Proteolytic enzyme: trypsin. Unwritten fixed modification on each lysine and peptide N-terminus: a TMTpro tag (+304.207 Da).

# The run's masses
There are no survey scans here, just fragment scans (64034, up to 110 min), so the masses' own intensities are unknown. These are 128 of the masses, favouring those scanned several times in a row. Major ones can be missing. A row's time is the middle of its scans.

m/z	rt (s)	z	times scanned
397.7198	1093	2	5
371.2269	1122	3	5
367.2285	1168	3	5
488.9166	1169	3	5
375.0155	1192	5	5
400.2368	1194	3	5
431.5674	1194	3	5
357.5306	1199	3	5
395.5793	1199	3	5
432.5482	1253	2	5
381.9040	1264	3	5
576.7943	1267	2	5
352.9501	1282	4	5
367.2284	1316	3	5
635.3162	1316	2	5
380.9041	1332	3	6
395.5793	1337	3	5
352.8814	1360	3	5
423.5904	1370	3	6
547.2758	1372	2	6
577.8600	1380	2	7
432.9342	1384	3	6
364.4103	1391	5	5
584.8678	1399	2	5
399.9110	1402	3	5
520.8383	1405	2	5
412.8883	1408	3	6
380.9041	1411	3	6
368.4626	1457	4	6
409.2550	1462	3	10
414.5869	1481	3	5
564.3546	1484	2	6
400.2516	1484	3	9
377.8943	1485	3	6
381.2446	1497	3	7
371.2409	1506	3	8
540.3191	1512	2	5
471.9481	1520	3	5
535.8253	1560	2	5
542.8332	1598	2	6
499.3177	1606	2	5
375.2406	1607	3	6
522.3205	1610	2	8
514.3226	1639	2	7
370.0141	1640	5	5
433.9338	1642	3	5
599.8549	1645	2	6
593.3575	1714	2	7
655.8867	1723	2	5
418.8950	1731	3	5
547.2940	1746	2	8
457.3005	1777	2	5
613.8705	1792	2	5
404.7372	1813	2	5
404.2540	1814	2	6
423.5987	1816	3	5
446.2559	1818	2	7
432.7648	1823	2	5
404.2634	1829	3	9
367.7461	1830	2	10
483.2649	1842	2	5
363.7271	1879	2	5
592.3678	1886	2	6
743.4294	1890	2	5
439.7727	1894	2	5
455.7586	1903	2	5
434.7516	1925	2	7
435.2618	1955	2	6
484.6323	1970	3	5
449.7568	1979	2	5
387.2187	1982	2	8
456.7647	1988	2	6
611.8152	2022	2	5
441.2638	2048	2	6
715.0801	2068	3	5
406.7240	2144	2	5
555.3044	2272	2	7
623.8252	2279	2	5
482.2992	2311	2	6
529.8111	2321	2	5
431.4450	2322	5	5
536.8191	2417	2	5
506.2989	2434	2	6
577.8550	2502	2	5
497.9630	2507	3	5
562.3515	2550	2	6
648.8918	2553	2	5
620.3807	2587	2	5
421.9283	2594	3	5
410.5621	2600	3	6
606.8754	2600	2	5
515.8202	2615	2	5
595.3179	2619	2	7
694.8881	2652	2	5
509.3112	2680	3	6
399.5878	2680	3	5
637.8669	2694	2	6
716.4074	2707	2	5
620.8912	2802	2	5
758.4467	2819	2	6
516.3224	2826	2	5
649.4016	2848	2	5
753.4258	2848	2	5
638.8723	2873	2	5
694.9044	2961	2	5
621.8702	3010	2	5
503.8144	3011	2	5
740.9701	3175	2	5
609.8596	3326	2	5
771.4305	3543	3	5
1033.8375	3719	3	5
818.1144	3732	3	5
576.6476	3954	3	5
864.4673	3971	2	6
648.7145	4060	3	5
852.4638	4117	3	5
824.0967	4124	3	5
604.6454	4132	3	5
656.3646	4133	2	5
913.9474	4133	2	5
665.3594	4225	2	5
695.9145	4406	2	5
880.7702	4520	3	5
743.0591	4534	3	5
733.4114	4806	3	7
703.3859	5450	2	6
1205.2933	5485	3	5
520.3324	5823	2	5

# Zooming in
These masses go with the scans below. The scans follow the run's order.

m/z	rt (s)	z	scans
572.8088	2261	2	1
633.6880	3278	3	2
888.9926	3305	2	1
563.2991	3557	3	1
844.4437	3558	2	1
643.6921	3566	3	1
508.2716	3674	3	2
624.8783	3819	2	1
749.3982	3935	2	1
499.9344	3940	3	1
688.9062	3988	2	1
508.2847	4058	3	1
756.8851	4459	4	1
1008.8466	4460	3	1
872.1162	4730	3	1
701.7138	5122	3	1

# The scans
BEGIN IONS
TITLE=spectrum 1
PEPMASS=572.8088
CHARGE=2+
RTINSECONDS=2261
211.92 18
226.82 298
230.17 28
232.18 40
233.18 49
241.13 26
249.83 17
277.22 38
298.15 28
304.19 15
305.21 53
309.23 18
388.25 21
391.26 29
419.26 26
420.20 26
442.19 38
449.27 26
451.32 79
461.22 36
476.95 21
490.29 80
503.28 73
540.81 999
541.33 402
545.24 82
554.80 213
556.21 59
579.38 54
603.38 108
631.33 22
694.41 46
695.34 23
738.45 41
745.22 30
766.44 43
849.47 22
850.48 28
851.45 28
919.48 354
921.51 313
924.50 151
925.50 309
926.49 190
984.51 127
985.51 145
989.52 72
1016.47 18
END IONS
Peptide call: NAIYGM[Oxidation]R, 90%
Explained peaks: 540.81 = parent-CH4SO(2+) | 603.38 = b3 | 490.29 = b2 | 305.21 = whole tag | 766.44 = b4 | 738.45 = a4 | 391.26 = a1 | 419.26 = b1

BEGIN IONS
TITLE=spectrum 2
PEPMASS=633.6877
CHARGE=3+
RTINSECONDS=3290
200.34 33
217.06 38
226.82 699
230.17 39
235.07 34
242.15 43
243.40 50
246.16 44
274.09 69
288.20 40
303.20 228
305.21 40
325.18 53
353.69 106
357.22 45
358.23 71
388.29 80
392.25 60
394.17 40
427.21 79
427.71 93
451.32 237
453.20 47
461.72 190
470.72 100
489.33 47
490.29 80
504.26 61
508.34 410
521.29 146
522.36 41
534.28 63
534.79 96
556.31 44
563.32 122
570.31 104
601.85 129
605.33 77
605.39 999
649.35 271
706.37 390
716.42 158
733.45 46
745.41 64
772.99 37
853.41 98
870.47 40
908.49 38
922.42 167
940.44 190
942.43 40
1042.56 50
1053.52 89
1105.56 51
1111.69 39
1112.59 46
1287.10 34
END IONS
Peptide call: SEQGM[Oxidation]SLLQPGK, 99%
Explained peaks: 605.39 = y3 | 508.34 = y2 | 706.37 = b4 | 649.35 = b3 | 451.32 = y1 | 303.20 = y3(2+) | 940.44 = b6 | 922.42 = b6-H2O | 716.42 = y4-NH3 | 521.29 = b2 | 853.41 = b5 | 1053.52 = b7 | 745.41 = y11-H2O(2+) | 392.25 = b1 | 733.45 = y4 | 242.15 = internal LQ | 305.21 = whole tag | 217.06 = internal M[Oxidation]S-H2O | 235.07 = internal M[Oxidation]S

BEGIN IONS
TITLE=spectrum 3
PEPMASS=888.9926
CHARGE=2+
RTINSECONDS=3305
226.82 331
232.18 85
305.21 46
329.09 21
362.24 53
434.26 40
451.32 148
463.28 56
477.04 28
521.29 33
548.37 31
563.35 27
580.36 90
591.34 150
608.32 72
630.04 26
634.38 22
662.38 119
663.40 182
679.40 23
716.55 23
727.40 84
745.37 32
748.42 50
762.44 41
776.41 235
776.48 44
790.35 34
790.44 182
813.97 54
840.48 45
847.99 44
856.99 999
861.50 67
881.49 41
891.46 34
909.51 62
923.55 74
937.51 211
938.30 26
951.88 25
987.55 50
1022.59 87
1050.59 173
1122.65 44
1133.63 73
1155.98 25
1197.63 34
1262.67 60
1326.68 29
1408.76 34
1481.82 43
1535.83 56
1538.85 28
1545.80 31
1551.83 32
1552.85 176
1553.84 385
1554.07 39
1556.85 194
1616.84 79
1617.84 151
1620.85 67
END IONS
Peptide call: GTQAQFIM[Oxidation]EK, 99%
Explained peaks: 856.99 = parent-CH4SO(2+) | 937.51 = b6 | 790.44 = b5 | 663.40 = y3-CH4SO | 1050.59 = b7 | 591.34 = b3 | 451.32 = y1 | 662.38 = b4 | 580.36 = y2 | 1022.59 = a7 | 727.40 = y3 | 923.55 = y5-CH4SO | 1133.63 = b8-CH4SO | 909.51 = a6 | 1262.67 = b9-CH4SO | 463.28 = b2 | 362.24 = b1 | 987.55 = y5 | 305.21 = whole tag | 840.48 = y4 | 1122.65 = y7-CH4SO | 776.48 = y4-CH4SO | 762.44 = a5 | 1197.63 = b8 | 1326.68 = b9 | 563.35 = a3 | 634.38 = a4

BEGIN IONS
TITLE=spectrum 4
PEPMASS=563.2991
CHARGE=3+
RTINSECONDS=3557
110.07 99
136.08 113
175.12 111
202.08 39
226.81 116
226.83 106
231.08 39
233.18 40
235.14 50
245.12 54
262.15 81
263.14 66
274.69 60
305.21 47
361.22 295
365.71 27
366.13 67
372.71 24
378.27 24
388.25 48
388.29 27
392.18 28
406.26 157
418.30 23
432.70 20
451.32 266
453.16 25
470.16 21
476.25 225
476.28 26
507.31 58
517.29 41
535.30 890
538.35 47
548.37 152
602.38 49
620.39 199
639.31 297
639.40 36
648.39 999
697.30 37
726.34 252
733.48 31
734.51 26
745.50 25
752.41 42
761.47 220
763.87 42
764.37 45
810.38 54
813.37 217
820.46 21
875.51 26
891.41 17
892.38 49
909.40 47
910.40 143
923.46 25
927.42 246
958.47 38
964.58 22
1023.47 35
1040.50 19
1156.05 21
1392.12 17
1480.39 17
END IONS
Peptide call: TELLNSSYDVSR, 99%
Explained peaks: 648.39 = b3 | 535.30 = b2 | 639.31 = y5 | 361.22 = y3 | 726.34 = y6 | 927.42 = y8 | 476.25 = y4 | 761.47 = b4 | 813.37 = y7 | 620.39 = a3 | 406.26 = b1 | 910.40 = y8-NH3 | 136.08 = Y immonium | 175.12 = y1 | 262.15 = y2 | 366.13 = internal SYD | 507.31 = a2 | 245.12 = y2-NH3 | 305.21 = whole tag | 909.40 = y8-H2O | 517.29 = b2-H2O | 202.08 = internal NS | 1023.47 = y9-NH3 | 733.48 = a4 | 875.51 = b5 | 453.16 = internal SSYD | 378.27 = a1 | 1040.50 = y9

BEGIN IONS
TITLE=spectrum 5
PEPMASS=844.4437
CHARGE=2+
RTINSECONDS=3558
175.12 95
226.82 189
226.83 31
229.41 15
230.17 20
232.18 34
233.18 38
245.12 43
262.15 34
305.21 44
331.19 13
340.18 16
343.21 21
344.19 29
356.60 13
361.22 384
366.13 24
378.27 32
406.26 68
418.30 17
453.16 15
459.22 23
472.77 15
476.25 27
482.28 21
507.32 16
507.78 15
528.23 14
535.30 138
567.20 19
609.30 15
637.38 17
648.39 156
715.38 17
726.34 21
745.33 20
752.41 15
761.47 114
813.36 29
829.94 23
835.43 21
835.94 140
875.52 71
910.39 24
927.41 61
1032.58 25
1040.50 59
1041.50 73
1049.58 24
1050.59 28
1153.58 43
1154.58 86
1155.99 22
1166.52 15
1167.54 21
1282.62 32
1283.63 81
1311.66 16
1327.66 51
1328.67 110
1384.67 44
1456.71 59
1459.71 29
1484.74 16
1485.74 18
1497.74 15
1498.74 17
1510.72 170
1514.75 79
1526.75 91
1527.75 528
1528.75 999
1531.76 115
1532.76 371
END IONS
Same neutral mass as scan 4, in a different charge state and at about the same time. Shared peaks include scan 4's y1, y2, y3, y4, y6, y7, y8 and y9.
Peptide call: TELLNSSYDVSR, 99%
Explained peaks: 361.22 = y3 | 648.39 = b3 | 835.94 = parent-NH3(2+) | 535.30 = b2 | 761.47 = b4 | 175.12 = y1 | 1041.50 = y9 13C | 875.52 = b5 | 406.26 = b1 | 927.41 = y8 | 1040.50 = y9 | 1327.66 = b9 | 305.21 = whole tag | 245.12 = y2-NH3 | 1153.58 = y10 | 262.15 = y2 | 378.27 = a1 | 1282.62 = y11 | 813.36 = y7 | 344.19 = y3-NH3 | 1050.59 = b7 13C | 476.25 = y4 | 910.39 = y8-NH3 | 366.13 = internal SYD | 1049.58 = b7 | 459.22 = y4-NH3 | 835.43 = parent-H2O(2+) | 726.34 = y6 | 343.21 = y3-H2O | 507.32 = a2 | 453.16 = internal SSYD

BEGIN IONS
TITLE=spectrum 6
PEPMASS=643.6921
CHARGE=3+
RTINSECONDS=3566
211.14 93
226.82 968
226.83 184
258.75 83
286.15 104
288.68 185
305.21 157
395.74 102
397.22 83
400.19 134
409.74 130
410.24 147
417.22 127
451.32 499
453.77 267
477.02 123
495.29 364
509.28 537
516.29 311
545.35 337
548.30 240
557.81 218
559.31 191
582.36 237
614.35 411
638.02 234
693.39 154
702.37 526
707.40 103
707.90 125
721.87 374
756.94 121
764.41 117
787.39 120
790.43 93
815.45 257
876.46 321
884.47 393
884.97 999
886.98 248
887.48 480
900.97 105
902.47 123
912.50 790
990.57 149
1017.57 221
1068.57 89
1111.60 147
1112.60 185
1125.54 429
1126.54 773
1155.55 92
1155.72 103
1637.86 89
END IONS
Peptide call: RDLEAQPLWVNQR, 99%
Explained peaks: 912.50 = y7 | 509.28 = b6(2+) | 702.37 = y5 | 614.35 = b8(2+) | 516.29 = y4 | 815.45 = y6 | 638.02 = parent-NH3(3+) | 1017.57 = b6 | 557.81 = b7(2+) | 559.31 = b2-NH3 | 1112.60 = y9 13C | 288.68 = b2(2+) | 305.21 = whole tag | 1111.60 = y9 | 410.24 = internal AQPL | 400.19 = y3-NH3 | 409.74 = b4(2+) | 417.22 = y3 | 707.90 = b9(2+) 13C | 756.94 = b10(2+) | 286.15 = y2-NH3 | 707.40 = b9(2+) | 397.22 = internal PLW

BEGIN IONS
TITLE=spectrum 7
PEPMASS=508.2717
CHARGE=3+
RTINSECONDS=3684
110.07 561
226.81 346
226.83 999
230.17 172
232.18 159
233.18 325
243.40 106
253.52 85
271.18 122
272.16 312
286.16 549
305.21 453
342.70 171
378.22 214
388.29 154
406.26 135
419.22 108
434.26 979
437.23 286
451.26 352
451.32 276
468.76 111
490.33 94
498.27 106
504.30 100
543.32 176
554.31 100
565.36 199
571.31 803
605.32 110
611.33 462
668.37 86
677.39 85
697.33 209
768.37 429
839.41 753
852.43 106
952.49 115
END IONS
Peptide call: EHLAAMDYLR, 99%
Explained peaks: 434.26 = b1 | 571.31 = b2 | 839.41 = y7 | 110.07 = H immonium | 286.16 = b2(2+) | 305.21 = whole tag | 768.37 = y6 | 451.26 = y3 | 378.22 = b4(2+) | 697.33 = y5 | 543.32 = a2 | 342.70 = b3(2+) | 406.26 = a1 | 271.18 = y2-NH3 | 952.49 = y8

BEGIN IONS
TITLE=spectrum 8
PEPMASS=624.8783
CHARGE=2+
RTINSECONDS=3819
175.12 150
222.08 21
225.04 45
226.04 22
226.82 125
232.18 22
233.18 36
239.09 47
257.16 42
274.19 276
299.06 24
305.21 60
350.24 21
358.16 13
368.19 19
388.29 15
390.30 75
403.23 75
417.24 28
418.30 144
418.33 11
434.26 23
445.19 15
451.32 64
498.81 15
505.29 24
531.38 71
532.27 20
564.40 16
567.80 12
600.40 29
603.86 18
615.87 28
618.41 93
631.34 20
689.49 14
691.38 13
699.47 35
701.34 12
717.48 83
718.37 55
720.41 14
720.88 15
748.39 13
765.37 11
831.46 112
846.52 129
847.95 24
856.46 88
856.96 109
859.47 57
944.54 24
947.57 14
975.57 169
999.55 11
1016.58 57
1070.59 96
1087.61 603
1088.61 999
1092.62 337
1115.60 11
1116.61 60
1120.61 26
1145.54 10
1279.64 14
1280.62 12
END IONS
Peptide call: IISVEEVR, 99%
Explained peaks: 274.19 = y2 | 975.57 = b6 | 175.12 = y1 | 418.30 = b1 | 846.52 = b5 | 831.46 = y7 | 618.41 = b3 | 717.48 = b4 | 390.30 = a1 | 403.23 = y3 | 531.38 = b2 | 305.21 = whole tag | 718.37 = y6 | 257.16 = y2-NH3 | 699.47 = b4-H2O | 600.40 = b3-H2O | 615.87 = parent-H2O(2+) | 532.27 = y4 | 631.34 = y5 | 445.19 = internal SVEE | 689.49 = a4 | 947.57 = a6 | 358.16 = internal VEE | 701.34 = y6-NH3

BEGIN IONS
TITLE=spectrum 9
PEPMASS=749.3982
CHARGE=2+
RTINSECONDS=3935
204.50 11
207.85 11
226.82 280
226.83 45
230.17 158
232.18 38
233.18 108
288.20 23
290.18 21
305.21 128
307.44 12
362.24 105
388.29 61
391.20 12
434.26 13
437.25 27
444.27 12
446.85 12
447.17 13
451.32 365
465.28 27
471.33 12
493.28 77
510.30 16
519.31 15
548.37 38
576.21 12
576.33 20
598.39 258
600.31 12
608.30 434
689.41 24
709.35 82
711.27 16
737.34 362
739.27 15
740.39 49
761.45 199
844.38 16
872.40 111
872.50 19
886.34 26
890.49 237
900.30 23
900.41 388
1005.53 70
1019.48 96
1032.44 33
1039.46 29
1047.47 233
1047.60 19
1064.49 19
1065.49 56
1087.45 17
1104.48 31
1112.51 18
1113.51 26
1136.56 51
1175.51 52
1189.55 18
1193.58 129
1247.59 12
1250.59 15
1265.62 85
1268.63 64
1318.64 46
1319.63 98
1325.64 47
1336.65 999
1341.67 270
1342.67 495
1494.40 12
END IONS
Peptide call: GMDEYFK, 99%
Explained peaks: 608.30 = b3 | 900.41 = b5 | 451.32 = y1 | 737.34 = b4 | 598.39 = y2 | 890.49 = y4 | 1047.47 = b6 | 761.45 = y3 | 305.21 = whole tag | 362.24 = b1 | 1019.48 = a6 | 709.35 = a4 | 493.28 = b2 | 1005.53 = y5 | 1136.56 = y6 | 740.39 = parent-H2O(2+) | 465.28 = a2

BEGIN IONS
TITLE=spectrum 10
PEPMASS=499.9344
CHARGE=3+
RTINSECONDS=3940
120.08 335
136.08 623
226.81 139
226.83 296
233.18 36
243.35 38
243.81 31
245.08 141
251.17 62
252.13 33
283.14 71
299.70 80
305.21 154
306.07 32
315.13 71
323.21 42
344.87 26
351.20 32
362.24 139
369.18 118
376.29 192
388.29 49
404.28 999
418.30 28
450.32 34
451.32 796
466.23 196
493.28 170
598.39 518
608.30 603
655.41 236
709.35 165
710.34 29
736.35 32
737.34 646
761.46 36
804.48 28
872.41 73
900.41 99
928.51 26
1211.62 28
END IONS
The same neutral mass as scan 9, in a different charge state and at about the same time. The peaks in common include that scan's b1, b2, b3, b4, b5, y1, y2 and y3.
Peptide call: GMDEYFK, 99%
Explained peaks: 451.32 = y1 | 737.34 = b4 | 136.08 = Y immonium | 608.30 = b3 | 598.39 = y2 | 120.08 = F immonium | 493.28 = b2 | 709.35 = a4 | 305.21 = whole tag | 245.08 = internal DE | 362.24 = b1 | 900.41 = b5 | 299.70 = y2(2+) | 872.41 = a5 | 761.46 = y3

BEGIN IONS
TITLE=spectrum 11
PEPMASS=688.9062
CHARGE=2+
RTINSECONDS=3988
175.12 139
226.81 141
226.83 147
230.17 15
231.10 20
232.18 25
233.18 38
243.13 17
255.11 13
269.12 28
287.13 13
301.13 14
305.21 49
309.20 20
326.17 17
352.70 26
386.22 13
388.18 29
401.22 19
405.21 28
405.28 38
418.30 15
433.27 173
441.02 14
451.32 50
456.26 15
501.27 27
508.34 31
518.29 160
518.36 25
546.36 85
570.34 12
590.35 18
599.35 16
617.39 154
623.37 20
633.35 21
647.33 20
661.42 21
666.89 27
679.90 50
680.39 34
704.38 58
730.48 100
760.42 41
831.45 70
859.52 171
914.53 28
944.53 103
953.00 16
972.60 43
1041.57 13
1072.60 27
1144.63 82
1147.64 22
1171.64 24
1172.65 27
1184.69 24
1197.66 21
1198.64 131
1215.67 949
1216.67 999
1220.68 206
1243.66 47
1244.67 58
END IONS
Peptide call: QIALELTER, 99%
Explained peaks: 433.27 = b1 | 859.52 = b5 | 518.29 = y4 | 617.39 = b3 | 175.12 = y1 | 944.53 = y8 | 730.48 = b4 | 546.36 = b2 | 831.45 = y7 | 679.90 = parent-H2O(2+) | 305.21 = whole tag | 972.60 = b6 | 760.42 = y6 | 405.28 = a1 | 680.39 = parent-NH3(2+) | 388.18 = y3-NH3 | 405.21 = y3 | 501.27 = y4-NH3 | 518.36 = a2 | 1184.69 = b8-H2O | 647.33 = y5 | 287.13 = y2-NH3

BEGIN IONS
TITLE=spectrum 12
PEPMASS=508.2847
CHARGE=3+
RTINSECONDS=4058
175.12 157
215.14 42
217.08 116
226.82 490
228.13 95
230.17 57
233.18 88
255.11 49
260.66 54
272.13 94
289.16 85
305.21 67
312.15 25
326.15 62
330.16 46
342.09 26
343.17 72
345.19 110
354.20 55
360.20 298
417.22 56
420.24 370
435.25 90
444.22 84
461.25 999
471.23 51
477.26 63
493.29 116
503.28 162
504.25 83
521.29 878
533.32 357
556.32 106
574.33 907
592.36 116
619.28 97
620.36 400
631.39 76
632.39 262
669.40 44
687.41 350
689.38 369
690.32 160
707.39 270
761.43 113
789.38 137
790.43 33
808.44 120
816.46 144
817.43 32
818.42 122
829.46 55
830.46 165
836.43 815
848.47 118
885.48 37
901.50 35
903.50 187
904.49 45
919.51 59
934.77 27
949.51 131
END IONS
Peptide call: DTVSELLTANR, 99%
Explained peaks: 461.25 = y4 | 574.33 = y5 | 521.29 = b2 | 836.43 = b5 | 620.36 = b3 | 420.24 = b1 | 689.38 = b4-H2O | 687.41 = y6 | 360.20 = y3 | 707.39 = b4 | 503.28 = b2-H2O | 175.12 = y1 | 816.46 = y7 | 949.51 = b6 | 818.42 = b5-H2O | 808.44 = a5 | 217.08 = internal SE | 493.29 = a2 | 592.36 = a3 | 556.32 = y5-H2O | 272.13 = y2-NH3 | 289.16 = y2 | 444.22 = y4-NH3 | 343.17 = y3-NH3 | 305.21 = whole tag | 330.16 = internal SEL | 669.40 = y6-H2O | 215.14 = internal LT | 885.48 = y8-H2O | 312.15 = internal SEL-H2O

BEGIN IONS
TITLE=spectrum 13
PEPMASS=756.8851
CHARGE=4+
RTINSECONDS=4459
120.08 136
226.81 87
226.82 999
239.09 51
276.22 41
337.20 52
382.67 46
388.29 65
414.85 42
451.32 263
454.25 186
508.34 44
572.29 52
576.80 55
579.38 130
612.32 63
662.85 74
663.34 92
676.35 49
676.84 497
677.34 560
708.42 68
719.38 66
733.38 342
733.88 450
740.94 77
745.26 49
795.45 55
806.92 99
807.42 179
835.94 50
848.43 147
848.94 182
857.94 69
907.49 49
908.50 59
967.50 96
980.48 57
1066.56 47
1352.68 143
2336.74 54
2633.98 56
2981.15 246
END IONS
Peptide call: RFSPN[Deamidated]GSTAEIFTMNVDGSEQK, 95%
Explained peaks: 677.34 = b10(2+) 13C | 676.84 = b10(2+) | 733.88 = b11(2+) 13C | 733.38 = b11(2+) | 451.32 = y1 | 454.25 = b5(2+) | 848.94 = b13-H2O(2+) 13C | 807.42 = b12(2+) 13C | 848.43 = b13-H2O(2+) | 1352.68 = b10 | 120.08 = F immonium | 579.38 = y2 | 806.92 = b12(2+) | 967.50 = y6 | 708.42 = y3 | 612.32 = b9(2+) | 795.45 = y4 | 576.80 = b8(2+) | 907.49 = b5 | 1066.56 = y7

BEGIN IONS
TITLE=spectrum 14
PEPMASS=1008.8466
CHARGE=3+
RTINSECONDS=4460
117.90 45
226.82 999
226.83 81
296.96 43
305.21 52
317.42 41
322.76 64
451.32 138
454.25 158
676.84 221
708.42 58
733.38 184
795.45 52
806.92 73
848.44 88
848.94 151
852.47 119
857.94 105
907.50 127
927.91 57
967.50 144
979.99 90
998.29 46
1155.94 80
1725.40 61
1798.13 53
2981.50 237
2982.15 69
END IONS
The same neutral mass as scan 13, in a different charge state and at about the same time. Shared peaks include that scan's b5(2+), b10(2+), b11(2+), b12(2+), y1, y3, y4 and y6.
Peptide call: RFSPN[Deamidated]GSTAEIFTMNVDGSEQK, 90%
Explained peaks: 676.84 = b10(2+) | 733.38 = b11(2+) | 454.25 = b5(2+) | 848.94 = b13-H2O(2+) 13C | 967.50 = y6 | 451.32 = y1 | 907.50 = b5 | 852.47 = y5 | 979.99 = b15(2+) | 848.44 = b13-H2O(2+) | 806.92 = b12(2+) | 708.42 = y3 | 305.21 = whole tag | 795.45 = y4

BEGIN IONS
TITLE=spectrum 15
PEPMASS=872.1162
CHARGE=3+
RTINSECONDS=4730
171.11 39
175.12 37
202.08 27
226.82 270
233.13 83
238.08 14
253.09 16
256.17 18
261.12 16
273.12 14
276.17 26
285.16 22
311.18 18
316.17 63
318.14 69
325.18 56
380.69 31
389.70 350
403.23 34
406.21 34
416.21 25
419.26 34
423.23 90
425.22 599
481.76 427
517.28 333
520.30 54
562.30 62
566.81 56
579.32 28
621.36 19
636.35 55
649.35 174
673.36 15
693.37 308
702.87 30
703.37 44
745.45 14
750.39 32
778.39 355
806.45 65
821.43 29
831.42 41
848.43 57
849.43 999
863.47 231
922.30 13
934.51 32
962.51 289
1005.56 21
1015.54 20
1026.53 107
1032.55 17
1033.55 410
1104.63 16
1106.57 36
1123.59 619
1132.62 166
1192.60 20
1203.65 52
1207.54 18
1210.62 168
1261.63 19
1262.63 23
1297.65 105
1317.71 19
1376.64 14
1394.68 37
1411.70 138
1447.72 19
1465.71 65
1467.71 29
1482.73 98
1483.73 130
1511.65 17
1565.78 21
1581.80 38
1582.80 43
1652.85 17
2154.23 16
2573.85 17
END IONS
Peptide call: NTEEALAVANSSPYGLGGGVFTR, 99%
Explained peaks: 849.43 = b5 | 1123.59 = y11 | 1033.55 = b7 | 778.39 = b4 | 693.37 = y7 | 962.51 = b6 | 863.47 = y9 | 649.35 = b3 | 1210.62 = y12 | 1132.62 = b8 | 1411.70 = y14 | 1483.73 = y15 13C | 1026.53 = y10 | 1297.65 = y13 | 1482.73 = y15 | 423.23 = y3 | 233.13 = internal PY-CO | 318.14 = internal PYG | 806.45 = y8 | 1465.71 = y15-NH3 | 562.30 = y11(2+) | 636.35 = y6 | 520.30 = b2 | 1203.65 = b9 | 1582.80 = y16 13C | 831.42 = b5-H2O | 171.11 = internal AV | 1581.80 = y16 | 1394.68 = y14-NH3 | 175.12 = y1 | 1106.57 = y11-NH3 | 419.26 = b1 | 406.21 = y3-NH3 | 750.39 = a4 | 821.43 = a5 | 579.32 = y5 | 202.08 = internal NS | 276.17 = y2 | 285.16 = internal VAN | 1015.54 = b7-H2O | 1192.60 = y12-H2O | 621.36 = a3 | 1317.71 = b10 | 256.17 = internal ALA | 261.12 = internal PY | 273.12 = internal ANS

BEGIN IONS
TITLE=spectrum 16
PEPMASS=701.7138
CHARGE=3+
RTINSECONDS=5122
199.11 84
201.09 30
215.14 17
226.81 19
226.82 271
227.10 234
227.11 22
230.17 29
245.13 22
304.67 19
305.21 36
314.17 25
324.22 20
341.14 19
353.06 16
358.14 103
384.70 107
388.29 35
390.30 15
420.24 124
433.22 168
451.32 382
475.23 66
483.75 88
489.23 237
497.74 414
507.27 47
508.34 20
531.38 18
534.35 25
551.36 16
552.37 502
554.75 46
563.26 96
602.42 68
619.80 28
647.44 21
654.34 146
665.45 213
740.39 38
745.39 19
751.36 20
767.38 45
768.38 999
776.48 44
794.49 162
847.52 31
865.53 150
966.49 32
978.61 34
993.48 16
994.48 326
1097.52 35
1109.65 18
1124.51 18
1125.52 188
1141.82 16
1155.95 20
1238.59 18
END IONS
Peptide call: N[Deamidated]SFNPEMIAELTK, 99%
Explained peaks: 768.38 = b4 | 552.37 = y2 | 451.32 = y1 | 994.48 = b6 | 227.10 = internal PE | 665.45 = y3 | 1125.52 = b7 | 794.49 = y4 | 865.53 = y5 | 654.34 = b3 | 420.24 = b1 | 358.14 = internal PEM | 199.11 = internal PE-CO | 507.27 = b2 | 776.48 = y4-H2O | 740.39 = a4 | 305.21 = whole tag | 1097.52 = a7 | 978.61 = y6 | 966.49 = a6 | 847.52 = y5-H2O | 201.09 = internal AE | 534.35 = y2-H2O | 314.17 = internal IAE | 245.13 = internal MI | 647.44 = y3-H2O | 324.22 = y3-H2O(2+) | 341.14 = internal NPE | 1238.59 = b8 | 1109.65 = y7 | 215.14 = internal LT

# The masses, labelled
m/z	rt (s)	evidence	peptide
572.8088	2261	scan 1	NAIYGM[Oxidation]R
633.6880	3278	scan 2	SEQGM[Oxidation]SLLQPGK
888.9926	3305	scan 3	GTQAQFIM[Oxidation]EK
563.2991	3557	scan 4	TELLNSSYDVSR
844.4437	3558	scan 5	TELLNSSYDVSR
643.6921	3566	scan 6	RDLEAQPLWVNQR
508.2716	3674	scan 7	EHLAAMDYLR
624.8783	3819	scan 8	IISVEEVR
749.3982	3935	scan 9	GMDEYFK
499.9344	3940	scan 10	GMDEYFK
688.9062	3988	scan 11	QIALELTER
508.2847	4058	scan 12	DTVSELLTANR
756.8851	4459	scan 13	RFSPN[Deamidated]GSTAEIFTMNVDGSEQK
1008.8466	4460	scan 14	RFSPN[Deamidated]GSTAEIFTMNVDGSEQK
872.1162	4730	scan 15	NTEEALAVANSSPYGLGGGVFTR
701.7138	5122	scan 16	N[Deamidated]SFNPEMIAELTK